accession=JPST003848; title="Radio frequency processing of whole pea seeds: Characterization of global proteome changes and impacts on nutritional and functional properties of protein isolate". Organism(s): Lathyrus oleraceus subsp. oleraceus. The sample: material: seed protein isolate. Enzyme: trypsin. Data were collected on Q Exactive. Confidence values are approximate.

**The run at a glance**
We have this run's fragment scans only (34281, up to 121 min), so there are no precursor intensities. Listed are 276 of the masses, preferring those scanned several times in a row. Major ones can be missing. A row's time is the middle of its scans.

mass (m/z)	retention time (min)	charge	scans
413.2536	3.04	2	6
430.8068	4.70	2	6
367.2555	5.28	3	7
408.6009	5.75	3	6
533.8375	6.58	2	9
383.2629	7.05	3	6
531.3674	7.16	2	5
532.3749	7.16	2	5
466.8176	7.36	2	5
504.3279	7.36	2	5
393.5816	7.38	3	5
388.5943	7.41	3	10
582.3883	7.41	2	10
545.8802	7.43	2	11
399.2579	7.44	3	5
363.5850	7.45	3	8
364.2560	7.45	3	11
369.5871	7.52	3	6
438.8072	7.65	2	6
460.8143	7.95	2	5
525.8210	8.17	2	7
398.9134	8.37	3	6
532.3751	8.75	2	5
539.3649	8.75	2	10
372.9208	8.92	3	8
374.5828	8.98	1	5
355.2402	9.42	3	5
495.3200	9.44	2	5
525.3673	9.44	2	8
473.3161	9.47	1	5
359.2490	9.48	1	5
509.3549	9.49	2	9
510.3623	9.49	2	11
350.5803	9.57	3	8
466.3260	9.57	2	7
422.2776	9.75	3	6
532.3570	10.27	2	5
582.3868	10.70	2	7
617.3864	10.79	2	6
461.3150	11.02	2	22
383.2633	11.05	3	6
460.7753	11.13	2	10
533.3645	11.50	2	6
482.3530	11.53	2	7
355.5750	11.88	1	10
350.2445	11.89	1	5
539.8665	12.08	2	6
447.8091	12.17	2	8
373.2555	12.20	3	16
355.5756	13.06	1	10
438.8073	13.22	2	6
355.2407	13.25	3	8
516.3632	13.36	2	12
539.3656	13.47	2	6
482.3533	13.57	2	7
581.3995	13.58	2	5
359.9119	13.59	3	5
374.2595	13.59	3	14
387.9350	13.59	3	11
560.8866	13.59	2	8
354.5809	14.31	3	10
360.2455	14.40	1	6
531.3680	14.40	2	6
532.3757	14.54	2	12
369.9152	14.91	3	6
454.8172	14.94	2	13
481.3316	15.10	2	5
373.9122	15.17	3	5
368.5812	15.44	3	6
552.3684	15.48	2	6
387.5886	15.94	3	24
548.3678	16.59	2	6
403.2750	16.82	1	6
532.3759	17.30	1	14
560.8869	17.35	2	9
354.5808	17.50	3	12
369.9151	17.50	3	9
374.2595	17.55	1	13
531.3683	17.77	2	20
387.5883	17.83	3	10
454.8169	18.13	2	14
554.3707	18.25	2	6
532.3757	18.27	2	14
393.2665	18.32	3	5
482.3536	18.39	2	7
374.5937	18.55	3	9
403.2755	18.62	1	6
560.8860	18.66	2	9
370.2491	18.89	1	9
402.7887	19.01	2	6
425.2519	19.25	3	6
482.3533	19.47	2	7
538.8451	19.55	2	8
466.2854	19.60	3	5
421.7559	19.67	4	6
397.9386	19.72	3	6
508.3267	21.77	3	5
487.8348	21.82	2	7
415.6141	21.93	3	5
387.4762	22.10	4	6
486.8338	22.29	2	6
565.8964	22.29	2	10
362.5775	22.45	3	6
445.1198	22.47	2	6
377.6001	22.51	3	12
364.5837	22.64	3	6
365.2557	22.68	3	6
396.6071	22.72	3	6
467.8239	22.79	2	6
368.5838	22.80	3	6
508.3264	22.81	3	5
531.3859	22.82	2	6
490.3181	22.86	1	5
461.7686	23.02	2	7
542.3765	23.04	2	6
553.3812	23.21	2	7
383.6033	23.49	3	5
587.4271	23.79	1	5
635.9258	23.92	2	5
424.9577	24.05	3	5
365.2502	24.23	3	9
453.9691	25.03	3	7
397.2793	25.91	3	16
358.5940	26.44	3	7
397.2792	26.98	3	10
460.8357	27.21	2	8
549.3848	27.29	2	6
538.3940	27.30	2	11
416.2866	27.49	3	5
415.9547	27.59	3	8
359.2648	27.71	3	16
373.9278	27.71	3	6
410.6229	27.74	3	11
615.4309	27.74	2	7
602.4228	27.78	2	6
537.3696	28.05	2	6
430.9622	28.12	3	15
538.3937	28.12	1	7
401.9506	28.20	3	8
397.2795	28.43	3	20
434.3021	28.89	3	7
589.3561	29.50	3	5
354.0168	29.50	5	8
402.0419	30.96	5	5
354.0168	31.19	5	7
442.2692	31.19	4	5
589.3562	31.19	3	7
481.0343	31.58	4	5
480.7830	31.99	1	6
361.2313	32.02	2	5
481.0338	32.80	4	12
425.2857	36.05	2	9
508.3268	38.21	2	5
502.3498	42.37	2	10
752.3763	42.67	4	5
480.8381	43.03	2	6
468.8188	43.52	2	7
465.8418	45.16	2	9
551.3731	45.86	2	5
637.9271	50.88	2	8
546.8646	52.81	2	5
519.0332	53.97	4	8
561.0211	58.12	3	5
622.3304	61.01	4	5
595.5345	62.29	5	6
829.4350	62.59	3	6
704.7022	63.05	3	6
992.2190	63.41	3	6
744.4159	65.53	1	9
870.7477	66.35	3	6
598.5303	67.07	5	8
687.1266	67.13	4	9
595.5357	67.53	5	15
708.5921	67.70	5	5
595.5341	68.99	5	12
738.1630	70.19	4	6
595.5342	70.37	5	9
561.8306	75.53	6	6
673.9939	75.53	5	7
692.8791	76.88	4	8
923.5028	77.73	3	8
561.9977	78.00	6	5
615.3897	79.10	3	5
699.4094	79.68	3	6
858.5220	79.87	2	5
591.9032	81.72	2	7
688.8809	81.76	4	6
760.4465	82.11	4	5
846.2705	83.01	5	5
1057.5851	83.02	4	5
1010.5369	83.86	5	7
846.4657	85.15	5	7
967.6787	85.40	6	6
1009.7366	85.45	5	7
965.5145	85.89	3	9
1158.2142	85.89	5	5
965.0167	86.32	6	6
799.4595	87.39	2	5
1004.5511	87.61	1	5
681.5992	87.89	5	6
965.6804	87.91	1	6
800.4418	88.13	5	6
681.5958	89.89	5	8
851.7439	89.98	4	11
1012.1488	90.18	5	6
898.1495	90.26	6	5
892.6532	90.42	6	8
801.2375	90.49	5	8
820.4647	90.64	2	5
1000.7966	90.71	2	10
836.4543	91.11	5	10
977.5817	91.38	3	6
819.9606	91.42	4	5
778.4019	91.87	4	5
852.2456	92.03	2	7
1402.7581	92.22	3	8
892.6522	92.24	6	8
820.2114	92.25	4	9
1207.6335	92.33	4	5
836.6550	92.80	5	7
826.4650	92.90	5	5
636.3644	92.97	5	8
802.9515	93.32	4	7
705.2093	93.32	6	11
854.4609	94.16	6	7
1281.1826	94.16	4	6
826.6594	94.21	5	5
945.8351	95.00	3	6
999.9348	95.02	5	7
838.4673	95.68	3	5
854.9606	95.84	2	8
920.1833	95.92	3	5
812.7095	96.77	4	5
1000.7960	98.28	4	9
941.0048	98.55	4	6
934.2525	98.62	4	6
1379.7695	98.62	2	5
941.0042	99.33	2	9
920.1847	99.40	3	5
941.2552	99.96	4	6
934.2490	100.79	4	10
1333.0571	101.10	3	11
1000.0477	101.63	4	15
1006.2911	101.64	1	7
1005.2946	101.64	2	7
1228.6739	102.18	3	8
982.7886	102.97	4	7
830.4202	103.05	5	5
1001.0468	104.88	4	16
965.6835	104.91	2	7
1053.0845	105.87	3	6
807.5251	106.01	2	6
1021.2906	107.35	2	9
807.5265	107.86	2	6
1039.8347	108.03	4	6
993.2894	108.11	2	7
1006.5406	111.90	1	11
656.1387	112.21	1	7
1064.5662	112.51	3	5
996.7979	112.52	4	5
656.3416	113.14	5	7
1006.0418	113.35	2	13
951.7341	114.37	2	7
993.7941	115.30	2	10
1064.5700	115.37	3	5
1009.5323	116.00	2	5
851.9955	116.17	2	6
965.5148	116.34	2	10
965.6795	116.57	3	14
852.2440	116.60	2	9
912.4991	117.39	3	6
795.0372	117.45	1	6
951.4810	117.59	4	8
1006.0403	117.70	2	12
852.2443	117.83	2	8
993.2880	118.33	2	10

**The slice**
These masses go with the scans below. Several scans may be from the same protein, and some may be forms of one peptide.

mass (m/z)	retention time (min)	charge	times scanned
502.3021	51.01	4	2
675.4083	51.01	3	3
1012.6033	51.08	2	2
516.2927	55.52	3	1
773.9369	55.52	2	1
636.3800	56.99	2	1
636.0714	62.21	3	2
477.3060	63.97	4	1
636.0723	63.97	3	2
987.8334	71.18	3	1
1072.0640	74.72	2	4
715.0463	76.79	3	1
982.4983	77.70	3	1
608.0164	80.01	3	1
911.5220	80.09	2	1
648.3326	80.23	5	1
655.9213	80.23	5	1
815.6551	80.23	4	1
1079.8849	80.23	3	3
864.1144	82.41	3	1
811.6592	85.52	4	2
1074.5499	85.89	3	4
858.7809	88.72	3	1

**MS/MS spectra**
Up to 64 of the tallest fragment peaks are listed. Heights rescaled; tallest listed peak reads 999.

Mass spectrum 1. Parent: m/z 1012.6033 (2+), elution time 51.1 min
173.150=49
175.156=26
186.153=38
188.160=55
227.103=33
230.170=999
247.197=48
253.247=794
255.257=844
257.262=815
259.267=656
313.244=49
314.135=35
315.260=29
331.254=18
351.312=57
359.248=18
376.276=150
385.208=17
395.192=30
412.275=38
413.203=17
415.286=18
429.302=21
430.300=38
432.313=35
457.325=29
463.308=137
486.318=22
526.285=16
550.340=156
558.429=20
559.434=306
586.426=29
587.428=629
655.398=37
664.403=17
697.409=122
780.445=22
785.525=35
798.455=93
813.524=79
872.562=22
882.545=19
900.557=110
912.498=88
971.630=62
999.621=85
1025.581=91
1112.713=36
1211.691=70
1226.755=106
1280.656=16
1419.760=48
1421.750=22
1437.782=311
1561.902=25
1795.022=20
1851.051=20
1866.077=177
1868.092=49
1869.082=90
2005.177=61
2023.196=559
Peak assignments: y_1 376.276; y_2 463.308; y_3 550.340; y_4 697.409; y_5 798.455; y_6 912.498; y_7 1025.581; y_9 1211.691; y_11 1437.782; b_1 587.428; b_3 813.524; b_4 900.557; b_5 999.621; b_6 1112.713; b_7 1226.755; b_8²⁺ 664.403; b_10 1561.902; y_1-NH3 359.248; y_5-H2O 780.445; y_11-H2O 1419.760; b_4-H2O 882.545; b_8-H2O²⁺ 655.398; a_1 559.434; a_3 785.525; a_4 872.562; a_5 971.630; internal PES 314.135; internal PESV 413.203; internal PESVL 526.285; whole tag 230.170
Top candidate: [+229.1629]-K[+229.1629]PESVLNTFSSK[+229.1629] 99%
From: p54 protein (p54, O49927)

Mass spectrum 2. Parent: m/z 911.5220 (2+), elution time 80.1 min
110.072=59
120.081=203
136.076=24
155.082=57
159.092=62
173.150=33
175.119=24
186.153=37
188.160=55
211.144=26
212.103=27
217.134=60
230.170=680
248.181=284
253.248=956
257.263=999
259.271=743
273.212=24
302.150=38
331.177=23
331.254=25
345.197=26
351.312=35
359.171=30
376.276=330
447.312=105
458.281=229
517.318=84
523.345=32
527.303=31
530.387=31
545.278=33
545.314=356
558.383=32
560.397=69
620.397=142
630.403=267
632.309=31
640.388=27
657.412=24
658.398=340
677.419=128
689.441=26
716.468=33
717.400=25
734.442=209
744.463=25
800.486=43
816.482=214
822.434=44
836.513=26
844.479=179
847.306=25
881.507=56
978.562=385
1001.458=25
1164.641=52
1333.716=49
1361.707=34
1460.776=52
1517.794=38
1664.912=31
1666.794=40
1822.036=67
Peak assignments: y_1 376.276; y_2 523.345; y_3 620.397; y_4 677.419; y_5 734.442; y_6 881.507; y_7 978.562; y_8 1164.641; b_1 458.281; b_2 545.314; b_3 658.398; b_4 844.479; b_2-H2O 527.303; b_3-H2O 640.388; a_2 517.318; a_3 630.403; a_4 816.482; precursor 1822.036; internal GGP 212.103; internal PFG 302.150; internal PFGG 359.171; imm. F 120.081; imm. W 159.092; whole tag 230.170
Top candidate: [+229.1629]-K[+100.0160]SLWPFGGPFK[+229.1629] 90%
From: p54 protein (p54, O49927)

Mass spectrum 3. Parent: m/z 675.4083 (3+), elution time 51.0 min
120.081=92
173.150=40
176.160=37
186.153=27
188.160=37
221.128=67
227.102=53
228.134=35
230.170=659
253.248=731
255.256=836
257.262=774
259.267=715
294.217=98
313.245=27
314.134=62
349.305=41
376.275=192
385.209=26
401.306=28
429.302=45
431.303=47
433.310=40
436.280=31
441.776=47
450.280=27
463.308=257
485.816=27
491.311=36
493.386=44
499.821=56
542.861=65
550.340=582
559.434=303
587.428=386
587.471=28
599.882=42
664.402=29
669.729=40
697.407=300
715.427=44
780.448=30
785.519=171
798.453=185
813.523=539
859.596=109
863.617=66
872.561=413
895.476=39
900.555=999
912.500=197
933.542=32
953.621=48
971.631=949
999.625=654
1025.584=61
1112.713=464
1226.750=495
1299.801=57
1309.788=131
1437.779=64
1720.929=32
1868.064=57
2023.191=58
The same neutral mass as scan 1, in a different charge state and at about the same time. Shared peaks include scan 1's y_1, y_2, y_3, y_4, y_5, y_6, y_7 and y_11.
Peak assignments: y_1 376.275; y_2 463.308; y_3 550.340; y_4 697.407; y_5 798.453; y_6 912.500; y_7 1025.584; y_11 1437.779; b_1 587.428; b_1²⁺ 294.217; b_3 813.523; b_4 900.555; b_5 999.625; b_6 1112.713; b_7 1226.750; b_8²⁺ 664.402; y_5-H2O 780.448; y_6-NH3 895.476; b_4-H2O²⁺ 441.776; b_5-H2O²⁺ 491.311; b_8-H2O 1309.788; a_1 559.434; a_4 872.561; a_5 971.631; precursor-NH3³⁺ 669.729; internal PE 227.102; internal LN 228.134; internal PES 314.134; imm. F 120.081; whole tag 230.170
Top candidate: [+229.1629]-K[+229.1629]PESVLNTFSSK[+229.1629] 99%
From: p54 protein (p54, O49927)

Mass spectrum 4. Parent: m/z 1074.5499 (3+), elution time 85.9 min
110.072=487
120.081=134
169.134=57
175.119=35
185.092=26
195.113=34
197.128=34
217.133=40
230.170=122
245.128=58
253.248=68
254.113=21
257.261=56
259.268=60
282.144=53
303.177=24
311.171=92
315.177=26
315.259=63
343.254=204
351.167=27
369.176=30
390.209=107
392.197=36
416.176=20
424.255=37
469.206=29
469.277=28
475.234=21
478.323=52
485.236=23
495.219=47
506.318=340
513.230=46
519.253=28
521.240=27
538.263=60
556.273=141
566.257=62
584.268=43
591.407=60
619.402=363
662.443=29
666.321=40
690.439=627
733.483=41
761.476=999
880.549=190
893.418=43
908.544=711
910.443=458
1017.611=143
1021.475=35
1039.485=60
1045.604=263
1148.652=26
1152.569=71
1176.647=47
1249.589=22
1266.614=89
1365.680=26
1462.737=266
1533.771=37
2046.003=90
Peak assignments: y_1 175.119; y_3 303.177; y_4 390.209; y_5 519.253; y_6 666.321; y_8 910.443; y_9 1039.485; y_10 1152.569; y_11 1266.614; y_12 1365.680; y_13 1462.737; y_14 1533.771; y_20 2046.003; b_1 343.254; b_2 506.318; b_3 619.402; b_4 690.439; b_5 761.476; b_6 908.544; b_7 1045.604; b_8 1176.647; y_8-NH3 893.418; y_9-H2O 1021.475; y_11-NH3 1249.589; a_1 315.259; a_2 478.323; a_3 591.407; a_4 662.443; a_5 733.483; a_6 880.549; a_7 1017.611; a_8 1148.652; internal PV-CO 169.134; internal PS 185.092; internal PP 195.113; internal PV 197.128; internal PF-CO 217.133; internal PF 245.128; internal PPS 282.144; internal PVN 311.171; internal PPSS 369.176; internal PFF 392.197; internal FHM 416.176; internal PVNL 424.255; internal FHMP 513.230; internal EPFF 521.240; imm. H 110.072; imm. F 120.081; whole tag 230.170
Top candidate: [+229.1629]-LYIAAFHMPPSSGSAPVNLEPFFESAGR 99%
From: p54 protein (p54, O49927)

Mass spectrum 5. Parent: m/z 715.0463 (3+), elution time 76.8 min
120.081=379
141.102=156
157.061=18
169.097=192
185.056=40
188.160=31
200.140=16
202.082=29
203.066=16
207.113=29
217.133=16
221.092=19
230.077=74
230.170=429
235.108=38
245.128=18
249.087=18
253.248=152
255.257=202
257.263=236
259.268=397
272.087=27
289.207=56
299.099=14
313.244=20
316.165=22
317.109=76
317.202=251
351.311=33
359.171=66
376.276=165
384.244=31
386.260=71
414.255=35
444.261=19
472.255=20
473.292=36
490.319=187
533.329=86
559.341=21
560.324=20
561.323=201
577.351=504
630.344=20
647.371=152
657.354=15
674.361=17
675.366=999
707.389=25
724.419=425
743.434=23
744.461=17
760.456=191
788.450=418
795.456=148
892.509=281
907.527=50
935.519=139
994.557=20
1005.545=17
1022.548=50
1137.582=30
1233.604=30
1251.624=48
Peak assignments: y_1 376.276; y_2 490.319; y_3 577.351; y_4 724.419; y_5 795.456; y_6 892.509; b_1 317.202; b_2 414.255; b_3 561.323; b_4 675.366; b_5 788.450; b_6 935.519; b_7 1022.548; b_8 1137.582; b_9 1251.624; y_2-NH3 473.292; y_3-H2O 559.341; y_3-NH3 560.324; y_4-NH3 707.389; b_4-H2O 657.354; b_9-H2O 1233.604; a_1 289.207; a_2 386.260; a_3 533.329; a_4 647.371; a_5 760.456; a_6 907.527; a_7 994.557; internal PA-CO 141.102; internal PA 169.097; internal SN[+0.9840]-H2O 185.056; internal SN 202.082; internal SN[+0.9840] 203.066; internal FS-CO 207.113; internal PF-CO 217.133; internal N[+0.9840]N 230.077; internal FS 235.108; internal PF 245.128; internal SN[+0.9840]N-H2O 299.099; internal PAF 316.165; internal SN[+0.9840]N 317.109; internal PFN 359.171; internal PFNI 472.255; imm. F 120.081; whole tag 230.170
Top candidate: [+229.1629]-SPFNIFSN[+0.9840]NPAFSNK[+229.1629] 90%; [+229.1629]-SPFNIFSNN[+0.9840]PAFSNK[+229.1629] 10%
These differ only in where the modification sits.
From: p54 protein (p54, O49927)

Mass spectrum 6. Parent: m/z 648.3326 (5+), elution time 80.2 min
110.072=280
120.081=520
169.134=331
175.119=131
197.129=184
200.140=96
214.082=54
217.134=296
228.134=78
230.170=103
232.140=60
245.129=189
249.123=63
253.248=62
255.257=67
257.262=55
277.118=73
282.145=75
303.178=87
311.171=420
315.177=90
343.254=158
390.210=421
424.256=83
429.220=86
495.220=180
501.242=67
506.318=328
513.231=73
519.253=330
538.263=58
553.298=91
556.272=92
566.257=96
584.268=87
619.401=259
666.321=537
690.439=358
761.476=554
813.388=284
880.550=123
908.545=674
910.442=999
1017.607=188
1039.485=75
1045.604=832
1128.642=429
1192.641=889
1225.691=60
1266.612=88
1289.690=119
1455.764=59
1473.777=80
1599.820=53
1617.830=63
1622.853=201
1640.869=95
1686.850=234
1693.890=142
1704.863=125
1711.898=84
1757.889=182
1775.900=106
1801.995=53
Against scan 4, this peptide measures about 16.00 Da heavier. Shared peaks include scan 4's y_1, y_3, y_4, y_5, y_6, y_8, y_9 and y_11. Moved by the same mass: that scan's b_8 to 1192.641.
Peak assignments: y_1 175.119; y_2 232.140; y_3 303.178; y_4 390.210; y_5 519.253; y_6 666.321; y_7 813.388; y_8 910.442; y_9 1039.485; y_11 1266.612; b_1 343.254; b_2 506.318; b_3 619.401; b_4 690.439; b_5 761.476; b_6 908.545; b_7 1045.604; b_8 1192.641; b_9 1289.690; b_11 1473.777; b_13 1617.830; b_14 1704.863; b_15 1775.900; y_5-H2O 501.242; b_8-CH4SO 1128.642; b_9-CH4SO 1225.691; b_11-H2O 1455.764; b_13-H2O 1599.820; b_14-CH4SO 1640.869; b_14-H2O 1686.850; b_15-CH4SO 1711.898; b_15-H2O 1757.889; a_6 880.550; a_7 1017.607; internal PV-CO 169.134; internal PV 197.129; internal NL-CO 200.140; internal PF-CO 217.134; internal NL 228.134; internal PF 245.129; internal FE-CO 249.123; internal FE 277.118; internal PPS 282.145; internal PVN 311.171; internal PVNL 424.256; internal PPSSGS 513.231; internal PVNLE 553.298; imm. H 110.072; imm. F 120.081; whole tag 230.170
Top candidate: [+229.1629]-LYIAAFHM[+15.9949]PPSSGSAPVNLEPFFESAGR 99%
From: p54 protein (p54, O49927)

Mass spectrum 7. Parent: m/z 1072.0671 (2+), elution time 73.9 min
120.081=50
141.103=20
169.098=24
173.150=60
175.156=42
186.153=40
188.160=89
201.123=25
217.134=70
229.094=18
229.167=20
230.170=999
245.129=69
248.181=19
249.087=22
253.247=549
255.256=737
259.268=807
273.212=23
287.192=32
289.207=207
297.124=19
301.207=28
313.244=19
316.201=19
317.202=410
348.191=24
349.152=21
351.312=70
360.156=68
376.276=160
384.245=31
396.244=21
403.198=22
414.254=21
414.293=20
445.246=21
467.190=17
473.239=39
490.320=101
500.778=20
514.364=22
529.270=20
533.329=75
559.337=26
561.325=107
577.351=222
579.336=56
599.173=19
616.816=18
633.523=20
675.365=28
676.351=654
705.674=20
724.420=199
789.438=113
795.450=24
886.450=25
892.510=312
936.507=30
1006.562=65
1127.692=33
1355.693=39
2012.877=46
Same neutral mass as scan 5, at another charge, but 3 min earlier. A modification may sit on another residue here, which would move the fragments between the two sites. Recurring here: that scan's b_2, b_3, y_1, y_2, y_3, y_4, y_5 and y_6.
Peak assignments: y_1 376.276; y_2 490.320; y_3 577.351; y_4 724.420; y_5 795.450; y_6 892.510; y_7 1006.562; b_1 317.202; b_2 414.254; b_3 561.325; b_4 676.351; b_5 789.438; b_6 936.507; y_3-H2O 559.337; b_2-H2O 396.244; a_1 289.207; a_3 533.329; internal IFS 348.191; internal FSN 349.152; internal PFN[+0.9840] 360.156; internal PAFS 403.198; internal PFN[+0.9840]I 473.239; imm. F 120.081; whole tag 230.170
Top candidate: [+229.1629]-SPFN[+0.9840]IFSNNPAFSNK[+229.1629] 99%
From: p54 protein (p54, O49927)

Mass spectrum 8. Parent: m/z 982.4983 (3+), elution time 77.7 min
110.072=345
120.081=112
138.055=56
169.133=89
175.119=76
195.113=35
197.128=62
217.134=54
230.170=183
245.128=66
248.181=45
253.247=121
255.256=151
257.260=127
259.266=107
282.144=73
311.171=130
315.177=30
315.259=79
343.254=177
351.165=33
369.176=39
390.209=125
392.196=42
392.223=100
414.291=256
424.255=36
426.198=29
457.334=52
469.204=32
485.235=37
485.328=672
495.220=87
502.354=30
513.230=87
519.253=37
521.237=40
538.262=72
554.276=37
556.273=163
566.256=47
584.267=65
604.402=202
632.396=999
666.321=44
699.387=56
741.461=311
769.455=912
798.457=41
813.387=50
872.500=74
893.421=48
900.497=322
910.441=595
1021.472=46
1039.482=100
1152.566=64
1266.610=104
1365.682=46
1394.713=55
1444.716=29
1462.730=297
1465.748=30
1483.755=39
Relative to scan 4, the neutral mass is about 276.15 Da lighter. Recurring here: scan 4's y_5, y_6, y_8, y_9, y_10, y_11, y_12 and y_13. Moved by the same mass: that scan's b_4 to 414.291 (b_2 here), b_5 to 485.328 (b_3 here), b_6 to 632.396 (b_4 here), b_7 to 769.455 (b_5 here), b_8 to 900.497 (b_6 here).
Peak assignments: y_1 175.119; y_4 390.209; y_5 519.253; y_6 666.321; y_7 813.387; y_8 910.441; y_9 1039.482; y_10 1152.566; y_11 1266.610; y_12 1365.682; y_13 1462.730; b_1 343.254; b_2 414.291; b_3 485.328; b_4 632.396; b_5 769.455; b_6 900.497; b_13 1483.755; y_8-NH3 893.421; y_9-H2O 1021.472; y_13-H2O 1444.716; b_12-H2O 1394.713; b_13-H2O 1465.748; a_1 315.259; a_3 457.334; a_4 604.402; a_5 741.461; a_6 872.500; internal PV-CO 169.133; internal PP 195.113; internal PV 197.128; internal PF-CO 217.134; internal PF 245.128; internal PPS 282.144; internal PVN 311.171; internal PPSS 369.176; internal PFF 392.196; internal PVNL 424.255; internal PPSSG 426.198; internal FHMP 513.230; internal EPFF 521.237; imm. H 110.072; imm. F 120.081; whole tag 230.170
Top candidate: [+229.1629]-IAAFHMPPSSGSAPVNLEPFFESAGR 99%
From: p54 protein (p54, O49927)

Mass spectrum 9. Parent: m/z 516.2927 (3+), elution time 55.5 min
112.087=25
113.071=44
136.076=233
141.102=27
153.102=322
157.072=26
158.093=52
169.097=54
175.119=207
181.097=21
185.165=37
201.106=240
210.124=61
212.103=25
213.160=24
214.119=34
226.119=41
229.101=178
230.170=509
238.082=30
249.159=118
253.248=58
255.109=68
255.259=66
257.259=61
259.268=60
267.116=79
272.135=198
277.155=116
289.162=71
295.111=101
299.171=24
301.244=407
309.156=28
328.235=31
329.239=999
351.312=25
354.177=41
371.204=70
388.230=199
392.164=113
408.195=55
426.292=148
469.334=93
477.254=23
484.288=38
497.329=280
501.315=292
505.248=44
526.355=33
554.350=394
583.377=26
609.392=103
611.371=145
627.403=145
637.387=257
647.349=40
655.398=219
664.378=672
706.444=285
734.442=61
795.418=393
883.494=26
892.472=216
Peak assignments: y_1 175.119; y_2 289.162; y_3 388.230; y_4 501.315; y_5 664.378; y_6 795.418; y_7 892.472; b_1 329.239; b_2 426.292; b_3 497.329; b_4 554.350; b_5 655.398; b_7 883.494; y_1-NH3 158.093; y_2-NH3 272.135; y_3-NH3 371.204; y_4-NH3 484.288; y_5-NH3 647.349; b_5-H2O 637.387; b_6-H2O 734.442; a_1 301.244; a_3 469.334; a_4 526.355; a_5 627.403; internal PA-CO 141.102; internal PA 169.097; internal LV-CO 185.165; internal PM-CO 201.106; internal LV 213.160; internal VN 214.119; internal PAG 226.119; internal PM 229.101; internal YL-CO 249.159; internal MY-CO 267.116; internal YL 277.155; internal MY 295.111; internal PMY 392.164; internal MYL 408.195; internal PMYL 505.248; imm. R-NH3 112.087; imm. Y 136.076; whole tag 230.170
Top candidate: [+229.1629]-VPAGTPMYLVNR 99%
From: p54 protein (p54, O49927)

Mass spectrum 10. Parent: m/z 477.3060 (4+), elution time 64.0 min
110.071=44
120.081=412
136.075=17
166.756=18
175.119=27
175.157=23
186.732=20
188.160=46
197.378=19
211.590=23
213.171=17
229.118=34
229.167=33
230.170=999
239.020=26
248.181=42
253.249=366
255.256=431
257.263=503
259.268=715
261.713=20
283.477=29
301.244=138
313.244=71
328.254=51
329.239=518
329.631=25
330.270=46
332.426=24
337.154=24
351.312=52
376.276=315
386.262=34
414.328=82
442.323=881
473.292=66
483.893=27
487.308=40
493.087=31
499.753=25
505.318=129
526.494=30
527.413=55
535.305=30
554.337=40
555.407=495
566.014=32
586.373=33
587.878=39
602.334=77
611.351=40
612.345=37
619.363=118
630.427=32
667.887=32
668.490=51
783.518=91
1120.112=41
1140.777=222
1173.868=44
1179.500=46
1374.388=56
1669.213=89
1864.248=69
Peak assignments: y_1 376.276; y_2 505.318; y_3 619.363; b_1 329.239; b_2 442.323; b_3 555.407; b_4 668.490; b_5 783.518; b_6 1140.777; y_2-H2O 487.308; y_3-NH3 602.334; y_6-NH3²⁺ 611.351; y_7-NH3²⁺ 667.887; a_1 301.244; a_2 414.328; a_3 527.413; internal LN[+0.9840] 229.118; internal N[+0.9840]K[+229.1629] 473.292; internal LN[+0.9840]K[+229.1629] 586.373; imm. F 120.081; whole tag 230.170
Top candidate: [+229.1629]-VLILN[+0.9840]K[+229.1629]FNEK[+229.1629] 90%
From: p54 protein (p54, O49927)

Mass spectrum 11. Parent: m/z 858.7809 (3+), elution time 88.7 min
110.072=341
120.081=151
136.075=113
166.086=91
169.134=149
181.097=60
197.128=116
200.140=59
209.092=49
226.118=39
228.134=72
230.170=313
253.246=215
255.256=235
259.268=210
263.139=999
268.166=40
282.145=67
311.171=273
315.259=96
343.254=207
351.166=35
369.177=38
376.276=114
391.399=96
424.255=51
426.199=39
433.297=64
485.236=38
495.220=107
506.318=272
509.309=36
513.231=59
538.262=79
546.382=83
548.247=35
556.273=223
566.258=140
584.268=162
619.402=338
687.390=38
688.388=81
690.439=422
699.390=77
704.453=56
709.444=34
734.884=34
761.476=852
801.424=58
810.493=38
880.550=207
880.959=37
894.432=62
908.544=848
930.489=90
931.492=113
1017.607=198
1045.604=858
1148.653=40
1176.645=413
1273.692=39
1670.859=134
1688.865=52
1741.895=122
Relative to scan 4, the neutral mass is about 647.31 Da lighter. Shared peaks include that scan's b_1, b_2, b_3, b_4, b_5, b_6, b_7 and b_8. Moved by the same mass: scan 4's y_8 to 263.139 (y_2 here).
Peak assignments: y_1 166.086; y_2 263.139; b_1 343.254; b_2 506.318; b_3 619.402; b_4 690.439; b_5 761.476; b_6 908.544; b_7 1045.604; b_8 1176.645; b_9 1273.692; b_13²⁺ 801.424; b_14 1688.865; b_14-H2O 1670.859; b_15-H2O 1741.895; a_1 315.259; a_6 880.550; a_7 1017.607; a_8 1148.653; internal PV-CO 169.134; internal PV 197.128; internal NL-CO 200.140; internal NL 228.134; internal APV 268.166; internal PPS 282.145; internal PVN 311.171; internal PPSS 369.177; internal PVNL 424.255; internal PPSSG 426.199; internal FHMP 513.231; imm. H 110.072; imm. F 120.081; imm. Y 136.075; whole tag 230.170
Top candidate: [+229.1629]-LYIAAFHMPPSSGSAPVNLEPF 99%
From: p54 protein (p54, O49927)

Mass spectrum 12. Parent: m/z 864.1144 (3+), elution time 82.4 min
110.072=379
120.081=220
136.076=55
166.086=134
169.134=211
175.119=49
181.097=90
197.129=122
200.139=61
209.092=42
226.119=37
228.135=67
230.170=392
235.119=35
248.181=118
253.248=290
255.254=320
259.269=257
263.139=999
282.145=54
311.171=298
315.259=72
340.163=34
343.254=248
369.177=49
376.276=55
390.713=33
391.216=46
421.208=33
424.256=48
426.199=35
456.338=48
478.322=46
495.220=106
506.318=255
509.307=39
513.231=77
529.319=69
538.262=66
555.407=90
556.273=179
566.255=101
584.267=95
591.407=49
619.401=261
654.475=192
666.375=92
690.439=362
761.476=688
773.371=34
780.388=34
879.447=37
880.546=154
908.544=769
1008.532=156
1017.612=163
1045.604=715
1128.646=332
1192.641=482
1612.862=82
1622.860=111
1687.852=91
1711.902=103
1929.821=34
Relative to scan 11, this peptide measures about 16.00 Da heavier. Shared peaks include that scan's b_2, b_3, b_4, b_5, b_6, b_7, y_1 and y_2. Moved by the same mass: scan 11's b_8 to 1192.641.
Peak assignments: y_1 166.086; y_2 263.139; b_1 343.254; b_2 506.318; b_3 619.401; b_4 690.439; b_5 761.476; b_6 908.544; b_7 1045.604; b_8 1192.641; b_8-CH4SO 1128.646; b_15-CH4SO 1711.902; b_15-H2O²⁺ 879.447; a_1 315.259; a_2 478.322; a_3 591.407; a_6 880.546; a_7 1017.612; internal PV-CO 169.134; internal PV 197.129; internal NL-CO 200.139; internal NL 228.135; internal PPS 282.145; internal PVN 311.171; internal PPSS 369.177; internal PVNL 424.256; internal PPSSG 426.199; internal PPSSGS 513.231; imm. H 110.072; imm. F 120.081; imm. Y 136.076; whole tag 230.170
Top candidate: [+229.1629]-LYIAAFHM[+15.9949]PPSSGSAPVNLEPF 90%
From: p54 protein (p54, O49927)

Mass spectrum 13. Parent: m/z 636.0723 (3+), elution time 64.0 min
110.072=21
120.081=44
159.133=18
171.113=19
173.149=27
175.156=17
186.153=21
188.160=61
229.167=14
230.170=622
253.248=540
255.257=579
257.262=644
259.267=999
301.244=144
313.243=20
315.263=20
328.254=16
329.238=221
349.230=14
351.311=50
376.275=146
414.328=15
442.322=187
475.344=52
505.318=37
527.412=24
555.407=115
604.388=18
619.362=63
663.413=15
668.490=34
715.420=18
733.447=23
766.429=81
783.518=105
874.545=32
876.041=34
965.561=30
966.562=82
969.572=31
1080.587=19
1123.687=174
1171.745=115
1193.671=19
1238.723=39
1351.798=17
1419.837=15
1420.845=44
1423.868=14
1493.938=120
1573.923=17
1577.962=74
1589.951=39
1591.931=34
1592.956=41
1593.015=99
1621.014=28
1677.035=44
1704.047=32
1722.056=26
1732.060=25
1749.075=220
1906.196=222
Same neutral mass as scan 10, at another charge and at about the same time. Recurring here: scan 10's b_1, b_2, b_3, b_4, b_5, y_1, y_2 and y_3.
Peak assignments: y_1 376.275; y_2 505.318; y_3 619.362; y_4 766.429; y_5 1123.687; y_6 1238.723; y_7 1351.798; y_9 1577.962; b_1 329.238; b_2 442.322; b_3 555.407; b_4 668.490; b_5 783.518; a_1 301.244; a_2 414.328; a_3 527.412; precursor 1906.196; internal LN[+0.9840]K[+229.1629]F 733.447; imm. F 120.081; whole tag 230.170
Top candidate: [+229.1629]-VLILN[+0.9840]K[+229.1629]FNEK[+229.1629] 99%
From: p54 protein (p54, O49927)

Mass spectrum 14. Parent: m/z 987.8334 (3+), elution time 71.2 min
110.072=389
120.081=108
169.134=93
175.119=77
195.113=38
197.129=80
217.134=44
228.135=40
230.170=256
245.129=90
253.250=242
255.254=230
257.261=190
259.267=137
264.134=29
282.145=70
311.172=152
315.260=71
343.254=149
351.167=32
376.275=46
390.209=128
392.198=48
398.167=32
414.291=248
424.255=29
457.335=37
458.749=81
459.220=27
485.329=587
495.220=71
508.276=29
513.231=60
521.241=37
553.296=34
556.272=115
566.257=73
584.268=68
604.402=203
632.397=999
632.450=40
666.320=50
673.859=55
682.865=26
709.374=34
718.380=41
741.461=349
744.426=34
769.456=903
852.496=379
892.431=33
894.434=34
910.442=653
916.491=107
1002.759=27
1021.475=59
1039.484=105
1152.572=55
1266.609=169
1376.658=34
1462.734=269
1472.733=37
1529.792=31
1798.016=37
Against scan 8, this peptide measures about 16.01 Da heavier. The peaks in common include scan 8's y_1, y_4, y_6, y_8, y_9, y_10, y_11 and y_13. Shifted by that mass: that scan's b_6 to 916.491.
Peak assignments: y_1 175.119; y_4 390.209; y_6 666.320; y_8 910.442; y_9 1039.484; y_10 1152.572; y_11 1266.609; y_13 1462.734; b_1 343.254; b_2 414.291; b_3 485.329; b_4 632.397; b_5 769.456; b_6 916.491; b_6²⁺ 458.749; y_8-H2O 892.431; y_9-H2O 1021.475; b_6-CH4SO 852.496; a_1 315.260; a_3 457.335; a_4 604.402; a_5 741.461; internal PV-CO 169.134; internal PP 195.113; internal PV 197.129; internal PF-CO 217.134; internal NL 228.135; internal PF 245.129; internal PPS-H2O 264.134; internal PPS 282.145; internal PVN 311.172; internal PFF 392.198; internal PVNL 424.255; internal PPSSGS 513.231; internal EPFF 521.241; internal PVNLE 553.296; imm. H 110.072; imm. F 120.081; whole tag 230.170
Top candidate: [+229.1629]-IAAFHM[+15.9949]PPSSGSAPVNLEPFFESAGR 99%
From: p54 protein (p54, O49927)

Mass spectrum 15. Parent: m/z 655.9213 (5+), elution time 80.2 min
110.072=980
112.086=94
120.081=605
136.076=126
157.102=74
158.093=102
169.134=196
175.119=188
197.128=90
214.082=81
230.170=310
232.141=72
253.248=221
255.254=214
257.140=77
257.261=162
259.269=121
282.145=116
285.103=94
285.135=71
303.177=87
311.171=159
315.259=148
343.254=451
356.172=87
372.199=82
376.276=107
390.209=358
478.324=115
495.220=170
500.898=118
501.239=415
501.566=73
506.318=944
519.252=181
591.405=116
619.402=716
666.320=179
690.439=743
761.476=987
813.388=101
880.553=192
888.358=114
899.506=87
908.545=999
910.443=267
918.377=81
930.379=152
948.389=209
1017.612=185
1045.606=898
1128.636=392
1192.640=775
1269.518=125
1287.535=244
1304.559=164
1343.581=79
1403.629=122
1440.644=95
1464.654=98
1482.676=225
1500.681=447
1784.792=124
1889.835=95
Relative to scan 6, the neutral mass is about 37.94 Da heavier. The peaks in common include scan 6's y_1, y_2, y_3, y_4, y_5, y_6, y_7 and y_8. Shifted by that mass: that scan's y_11 to 1304.559.
Peak assignments: y_1 175.119; y_2 232.141; y_3 303.177; y_4 390.209; y_5 519.252; y_6 666.320; y_7 813.388; y_8 910.443; y_11 1304.559; y_12 1403.629; y_13 1500.681; y_18 1889.835; b_1 343.254; b_2 506.318; b_3 619.402; b_4 690.439; b_5 761.476; b_6 908.545; b_7 1045.606; b_8 1192.640; y_1-NH3 158.093; y_4-H2O 372.199; y_5-H2O 501.239; y_11-NH3 1287.535; y_13-H2O 1482.676; y_17-H2O 1784.792; b_8-CH4SO 1128.636; a_1 315.259; a_2 478.324; a_3 591.405; a_6 880.553; a_7 1017.612; internal PV-CO 169.134; internal PV 197.128; internal FH-CO 257.140; internal PPS 282.145; internal HM[+15.9949] 285.103; internal FH 285.135; internal PVN 311.171; internal AFH 356.172; imm. H 110.072; imm. R-NH3 112.086; imm. F 120.081; imm. Y 136.076; whole tag 230.170
Top candidate: [+229.1629]-LYIAAFHM[+15.9949]PPSSGSAPVNLEPFFESAGR, carrying a calcium ion in place of two protons (+37.947 Da) at an undetermined site 85%; none of these 15%
From: p54 protein (p54, O49927)

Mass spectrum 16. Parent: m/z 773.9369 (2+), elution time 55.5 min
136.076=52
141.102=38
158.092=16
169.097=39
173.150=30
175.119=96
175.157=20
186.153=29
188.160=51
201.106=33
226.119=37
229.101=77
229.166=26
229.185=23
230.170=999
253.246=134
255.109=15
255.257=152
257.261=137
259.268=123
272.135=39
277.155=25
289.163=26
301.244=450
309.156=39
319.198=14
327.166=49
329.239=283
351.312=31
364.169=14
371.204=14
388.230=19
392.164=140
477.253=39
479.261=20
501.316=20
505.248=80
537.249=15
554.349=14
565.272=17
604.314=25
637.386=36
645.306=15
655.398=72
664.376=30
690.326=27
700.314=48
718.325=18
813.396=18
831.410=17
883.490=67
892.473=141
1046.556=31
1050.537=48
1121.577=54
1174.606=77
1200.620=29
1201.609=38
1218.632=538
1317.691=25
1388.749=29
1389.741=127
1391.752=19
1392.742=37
Same neutral mass as scan 9, at another charge and at about the same time. The peaks in common include scan 9's b_5, b_7, y_1, y_2, y_3, y_4, y_5 and y_7.
Peak assignments: y_1 175.119; y_2 289.163; y_3 388.230; y_4 501.316; y_5 664.376; y_7 892.473; y_9 1050.537; y_10 1121.577; y_11 1218.632; b_1 329.239; b_4 554.349; b_5 655.398; b_7 883.490; b_8 1046.556; y_1-NH3 158.092; y_2-NH3 272.135; y_3-NH3 371.204; y_11-H2O 1200.620; y_11-NH3 1201.609; b_5-H2O 637.386; a_1 301.244; internal PA-CO 141.102; internal PA 169.097; internal PM-CO 201.106; internal PAG 226.119; internal PM 229.101; internal YL 277.155; internal PAGT 327.166; internal PMY 392.164; internal PMYL 505.248; internal PMYLV 604.314; imm. Y 136.076; whole tag 230.170
Top candidate: [+229.1629]-VPAGTPMYLVNR 99%
From: p54 protein (p54, O49927)

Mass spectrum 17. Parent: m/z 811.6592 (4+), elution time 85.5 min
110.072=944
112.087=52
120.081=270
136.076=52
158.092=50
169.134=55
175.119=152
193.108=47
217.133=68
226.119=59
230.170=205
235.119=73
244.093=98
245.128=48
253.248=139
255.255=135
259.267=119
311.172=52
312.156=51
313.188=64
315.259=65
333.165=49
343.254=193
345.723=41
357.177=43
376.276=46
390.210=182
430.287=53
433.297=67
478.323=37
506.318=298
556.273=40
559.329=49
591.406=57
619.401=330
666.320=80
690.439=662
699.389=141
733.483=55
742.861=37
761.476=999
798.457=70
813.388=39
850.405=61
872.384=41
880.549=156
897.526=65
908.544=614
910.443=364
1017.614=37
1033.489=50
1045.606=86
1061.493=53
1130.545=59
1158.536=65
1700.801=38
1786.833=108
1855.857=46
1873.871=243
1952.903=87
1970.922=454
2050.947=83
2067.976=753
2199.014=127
Relative to scan 4, the neutral mass is about 21.98 Da heavier. The peaks in common include scan 4's b_4, b_5, b_6, b_7, y_1, y_4, y_6 and y_8. Moved by the same mass: scan 4's y_20 to 2067.976.
Peak assignments: y_1 175.119; y_4 390.210; y_6 666.320; y_7 813.388; y_8 910.443; y_13²⁺ 742.861; y_16²⁺ 850.405; y_17 1786.833; y_18 1873.871; y_19 1970.922; y_20 2067.976; y_21 2199.014; b_1 343.254; b_2 506.318; b_3 619.401; b_4 690.439; b_5 761.476; b_6 908.544; b_7 1045.606; y_1-NH3 158.092; y_18-H2O 1855.857; y_19-H2O 1952.903; y_20-NH3 2050.947; a_1 315.259; a_2 478.323; a_3 591.406; a_5 733.483; a_6 880.549; a_7 1017.614; internal PF-CO 217.133; internal PF 245.128; internal PVN 311.172; imm. H 110.072; imm. R-NH3 112.087; imm. F 120.081; imm. Y 136.076; whole tag 230.170
Top candidate: [+229.1629]-LYIAAFHMPPSSGSAPVNLEPFFESAGR and a sodium ion in place of a proton (+21.982 Da), position not fixed by the fragments 90%
From: p54 protein (p54, O49927)

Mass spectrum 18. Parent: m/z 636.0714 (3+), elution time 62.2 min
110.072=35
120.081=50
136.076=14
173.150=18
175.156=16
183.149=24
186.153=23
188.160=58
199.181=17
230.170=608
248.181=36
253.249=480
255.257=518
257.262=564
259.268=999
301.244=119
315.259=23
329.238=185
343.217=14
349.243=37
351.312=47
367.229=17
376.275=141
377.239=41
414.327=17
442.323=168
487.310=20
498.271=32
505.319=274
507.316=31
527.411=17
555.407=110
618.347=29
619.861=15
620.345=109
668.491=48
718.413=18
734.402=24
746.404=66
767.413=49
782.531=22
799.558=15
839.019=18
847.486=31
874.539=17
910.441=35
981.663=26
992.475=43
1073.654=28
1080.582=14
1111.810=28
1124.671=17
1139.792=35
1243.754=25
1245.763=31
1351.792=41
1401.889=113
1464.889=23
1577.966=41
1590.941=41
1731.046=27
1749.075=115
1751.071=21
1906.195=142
Same neutral mass as scan 10, at another charge, but 2 min earlier. A modification may sit on another residue here, which would move the fragments between the two sites. The peaks in common include scan 10's b_1, b_2, b_3, b_4, y_1 and y_2.
Peak assignments: y_1 376.275; y_2 505.319; y_3 620.345; y_4 767.413; y_5 1124.671; y_6²⁺ 619.861; y_7 1351.792; y_8 1464.889; y_9 1577.966; b_1 329.238; b_2 442.323; b_3 555.407; b_4 668.491; b_5 782.531; b_6 1139.792; b_8 1401.889; y_2-H2O 487.310; a_1 301.244; a_2 414.327; a_3 527.411; precursor 1906.195; internal NK[+229.1629]FN[+0.9840] 734.402; imm. F 120.081; whole tag 230.170
Top candidate: [+229.1629]-VLILNK[+229.1629]FN[+0.9840]EK[+229.1629] 99%
From: p54 protein (p54, O49927)

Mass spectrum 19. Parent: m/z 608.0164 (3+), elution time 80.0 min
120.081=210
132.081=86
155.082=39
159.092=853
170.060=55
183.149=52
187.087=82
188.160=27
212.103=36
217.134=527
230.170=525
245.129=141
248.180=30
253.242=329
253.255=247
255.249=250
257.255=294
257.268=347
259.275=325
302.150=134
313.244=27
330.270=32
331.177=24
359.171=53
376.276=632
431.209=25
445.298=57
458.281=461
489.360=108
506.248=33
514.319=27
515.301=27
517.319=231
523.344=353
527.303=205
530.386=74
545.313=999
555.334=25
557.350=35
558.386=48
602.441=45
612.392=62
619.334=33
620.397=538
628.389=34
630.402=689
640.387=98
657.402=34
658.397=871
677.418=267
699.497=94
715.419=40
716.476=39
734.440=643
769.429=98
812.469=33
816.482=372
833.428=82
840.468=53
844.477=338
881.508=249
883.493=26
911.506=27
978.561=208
The same neutral mass as scan 2, at another charge and at about the same time. The peaks in common include scan 2's b_4, y_1, y_2, y_3, y_4, y_5, y_6 and y_7.
Peak assignments: y_1 376.276; y_2 523.344; y_3 620.397; y_4 677.418; y_5 734.440; y_6 881.508; y_7 978.561; b_1 458.281; b_2 545.313; b_3 658.397; b_4 844.477; b_2-H2O 527.303; b_3-H2O 640.387; a_2 517.319; a_3 630.402; a_4 816.482; internal GP 155.082; internal GGP 212.103; internal PF-CO 217.134; internal PF 245.129; internal PFG 302.150; internal PFGG 359.171; internal WPF 431.209; imm. F 120.081; imm. W 159.092; whole tag 230.170
Top candidate: [+229.1629]-K[+100.0160]SLWPFGGPFK[+229.1629] 90%
From: p54 protein (p54, O49927)

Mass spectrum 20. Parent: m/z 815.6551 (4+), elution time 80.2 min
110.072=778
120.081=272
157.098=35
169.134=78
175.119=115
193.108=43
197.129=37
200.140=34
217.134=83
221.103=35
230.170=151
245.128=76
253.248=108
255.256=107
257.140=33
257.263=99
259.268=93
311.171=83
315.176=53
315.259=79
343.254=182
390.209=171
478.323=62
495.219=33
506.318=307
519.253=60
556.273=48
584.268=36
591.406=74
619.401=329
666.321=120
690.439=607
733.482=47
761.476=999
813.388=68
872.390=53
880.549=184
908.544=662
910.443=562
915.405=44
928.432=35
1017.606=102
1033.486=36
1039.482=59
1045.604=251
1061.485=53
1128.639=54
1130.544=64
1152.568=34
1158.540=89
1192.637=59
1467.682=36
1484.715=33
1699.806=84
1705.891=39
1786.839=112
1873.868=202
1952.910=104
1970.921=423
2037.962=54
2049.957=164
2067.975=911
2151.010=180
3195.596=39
Peak assignments: none
Top candidate: not identified

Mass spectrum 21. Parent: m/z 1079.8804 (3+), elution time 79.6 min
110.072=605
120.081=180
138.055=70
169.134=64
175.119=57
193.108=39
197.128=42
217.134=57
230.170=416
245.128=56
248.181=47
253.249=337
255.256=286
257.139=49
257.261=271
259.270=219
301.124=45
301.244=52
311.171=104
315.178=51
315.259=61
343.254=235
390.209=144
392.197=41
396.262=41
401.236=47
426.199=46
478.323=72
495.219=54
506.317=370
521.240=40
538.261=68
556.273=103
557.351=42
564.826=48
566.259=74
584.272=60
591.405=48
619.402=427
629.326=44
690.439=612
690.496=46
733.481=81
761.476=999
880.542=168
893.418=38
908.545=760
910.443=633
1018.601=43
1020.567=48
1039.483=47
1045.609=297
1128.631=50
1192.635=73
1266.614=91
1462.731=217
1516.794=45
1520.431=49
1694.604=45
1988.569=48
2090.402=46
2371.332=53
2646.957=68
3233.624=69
Same neutral mass as scan 6, in a different charge state. Shared peaks include scan 6's b_6, b_7, b_8, y_1, y_4, y_8, y_9 and y_11.
Peak assignments: y_1 175.119; y_4 390.209; y_8 910.443; y_9 1039.483; y_11 1266.614; y_13 1462.731; b_1 343.254; b_2 506.317; b_3 619.402; b_4 690.439; b_5 761.476; b_6 908.545; b_7 1045.609; b_8 1192.635; y_8-NH3 893.418; a_1 315.259; a_2 478.323; a_3 591.405; a_5 733.481; internal PV-CO 169.134; internal PV 197.128; internal PF-CO 217.134; internal PF 245.128; internal PVN 311.171; internal PFF 392.197; internal PPSSG 426.199; internal EPFF 521.240; imm. H 110.072; imm. F 120.081; whole tag 230.170
Top candidate: [+229.1629]-LYIAAFHM[+15.9949]PPSSGSAPVNLEPFFESAGR 99%
From: p54 protein (p54, O49927)

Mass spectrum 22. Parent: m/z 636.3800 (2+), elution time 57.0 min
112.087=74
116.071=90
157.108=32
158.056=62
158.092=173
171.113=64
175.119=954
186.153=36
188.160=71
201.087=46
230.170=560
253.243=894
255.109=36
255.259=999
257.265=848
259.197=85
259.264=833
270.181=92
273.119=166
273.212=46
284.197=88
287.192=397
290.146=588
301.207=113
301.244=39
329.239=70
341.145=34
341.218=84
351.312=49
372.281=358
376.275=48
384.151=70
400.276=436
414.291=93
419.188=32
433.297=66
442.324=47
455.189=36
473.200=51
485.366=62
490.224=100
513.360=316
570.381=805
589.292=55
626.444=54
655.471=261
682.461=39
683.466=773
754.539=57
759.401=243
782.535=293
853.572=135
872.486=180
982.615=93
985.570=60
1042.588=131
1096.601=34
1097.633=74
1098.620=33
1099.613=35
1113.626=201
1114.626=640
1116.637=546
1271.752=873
Peak assignments: y_1 175.119; y_2 290.146; y_3 419.188; y_4 490.224; y_5 589.292; y_7 759.401; y_8 872.486; y_9 985.570; b_1 287.192; b_2 400.276; b_3 513.360; b_4 570.381; b_5 683.466; b_6 782.535; b_7 853.572; b_8 982.615; b_9 1097.633; y_1-H2O 157.108; y_1-NH3 158.092; y_2-NH3 273.119; y_4-NH3 473.200; a_1 259.197; a_2 372.281; a_3 485.366; a_5 655.471; a_6 754.539; precursor 1271.752; internal IG 171.113; internal AE 201.087; internal GLV 270.181; internal IIG 284.197; internal GLVA 341.218; imm. R-NH3 112.087; whole tag 230.170
Top candidate: [+229.1629]-GIIGLVAEDR 99%
From: p54 protein (p54, O49927)

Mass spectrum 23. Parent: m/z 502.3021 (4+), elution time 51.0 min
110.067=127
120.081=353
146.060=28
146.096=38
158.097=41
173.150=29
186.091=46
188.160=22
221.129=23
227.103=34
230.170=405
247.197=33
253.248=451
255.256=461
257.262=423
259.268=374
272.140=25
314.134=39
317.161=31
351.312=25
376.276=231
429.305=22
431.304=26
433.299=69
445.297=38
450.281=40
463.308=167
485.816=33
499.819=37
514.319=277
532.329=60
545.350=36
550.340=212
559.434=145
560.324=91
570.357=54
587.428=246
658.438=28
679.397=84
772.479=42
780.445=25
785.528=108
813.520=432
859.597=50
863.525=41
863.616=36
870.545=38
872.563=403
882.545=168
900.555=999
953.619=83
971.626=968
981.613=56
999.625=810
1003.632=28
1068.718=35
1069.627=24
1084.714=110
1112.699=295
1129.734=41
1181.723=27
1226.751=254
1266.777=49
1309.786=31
Peak assignments: y_1 376.276; y_2 463.308; y_3 532.329; y_4 679.397; y_5 780.445; b_1 587.428; b_3 813.520; b_4 900.555; b_5 999.625; b_6 1112.699; b_7 1226.751; y_2-H2O 445.297; y_3-H2O 514.319; b_4-H2O 882.545; b_5-H2O 981.613; b_8-H2O 1309.786; a_1 559.434; a_3 785.528; a_4 872.563; a_5 971.626; a_6 1084.714; internal PE 227.103; internal PES 314.134; imm. F 120.081; whole tag 230.170
Top candidate: [+229.1629]-K[+229.1629]PESVLNTFS[-18.0106]SK[+229.1629] 40%; [+229.1629]-K[+229.1629]PESVLNT[-18.0106]FSSK[+229.1629] 40%; none of these 20%
These differ only in where the modification sits.
From: p54 protein (p54, O49927)

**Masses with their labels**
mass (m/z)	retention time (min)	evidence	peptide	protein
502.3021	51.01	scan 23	[+229.1629]-K[+229.1629]PESVLNTFS[-18.0106]SK[+229.1629] (site uncertain)	p54
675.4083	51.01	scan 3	[+229.1629]-K[+229.1629]PESVLNTFSSK[+229.1629]	p54
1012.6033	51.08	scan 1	[+229.1629]-K[+229.1629]PESVLNTFSSK[+229.1629]	p54
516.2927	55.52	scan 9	[+229.1629]-VPAGTPMYLVNR	p54
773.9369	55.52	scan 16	[+229.1629]-VPAGTPMYLVNR	p54
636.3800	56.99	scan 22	[+229.1629]-GIIGLVAEDR	p54
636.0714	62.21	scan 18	[+229.1629]-VLILNK[+229.1629]FN[+0.9840]EK[+229.1629]	p54
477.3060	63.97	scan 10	[+229.1629]-VLILN[+0.9840]K[+229.1629]FNEK[+229.1629]	p54
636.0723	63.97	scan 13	[+229.1629]-VLILN[+0.9840]K[+229.1629]FNEK[+229.1629]	p54
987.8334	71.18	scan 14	[+229.1629]-IAAFHM[+15.9949]PPSSGSAPVNLEPFFESAGR	p54
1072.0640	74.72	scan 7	[+229.1629]-SPFN[+0.9840]IFSNNPAFSNK[+229.1629]	p54
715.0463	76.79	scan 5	[+229.1629]-SPFNIFSN[+0.9840]NPAFSNK[+229.1629] (site uncertain)	p54
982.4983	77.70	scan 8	[+229.1629]-IAAFHMPPSSGSAPVNLEPFFESAGR	p54
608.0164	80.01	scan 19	[+229.1629]-K[+100.0160]SLWPFGGPFK[+229.1629]	p54
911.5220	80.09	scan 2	[+229.1629]-K[+100.0160]SLWPFGGPFK[+229.1629]	p54
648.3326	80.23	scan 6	[+229.1629]-LYIAAFHM[+15.9949]PPSSGSAPVNLEPFFESAGR	p54
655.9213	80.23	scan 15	[+229.1629]-LYIAAFHM[+15.9949]PPSSGSAPVNLEPFFESAGR plus a calcium ion in place of two protons (+37.947 Da), site not determined	p54
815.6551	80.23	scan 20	unknown	-
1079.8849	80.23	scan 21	[+229.1629]-LYIAAFHM[+15.9949]PPSSGSAPVNLEPFFESAGR	p54
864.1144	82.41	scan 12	[+229.1629]-LYIAAFHM[+15.9949]PPSSGSAPVNLEPF	p54
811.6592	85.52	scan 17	[+229.1629]-LYIAAFHMPPSSGSAPVNLEPFFESAGR, carrying a sodium ion in place of a proton (+21.982 Da) at an undetermined site	p54
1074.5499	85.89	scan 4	[+229.1629]-LYIAAFHMPPSSGSAPVNLEPFFESAGR	p54
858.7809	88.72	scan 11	[+229.1629]-LYIAAFHMPPSSGSAPVNLEPF	p54

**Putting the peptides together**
- Scans 1, 2, 3, 4, 5, 6, 7, 8, 9, 10, 11, 12, 13, 14, 15, 16, 17, 18, 19, 21, 22 and 23: 9 peptides of p54 protein (p54, O49927). These scans cover residues 109-118, 159-168, 182-193, 199-238 and 278-303 of its 483 residues.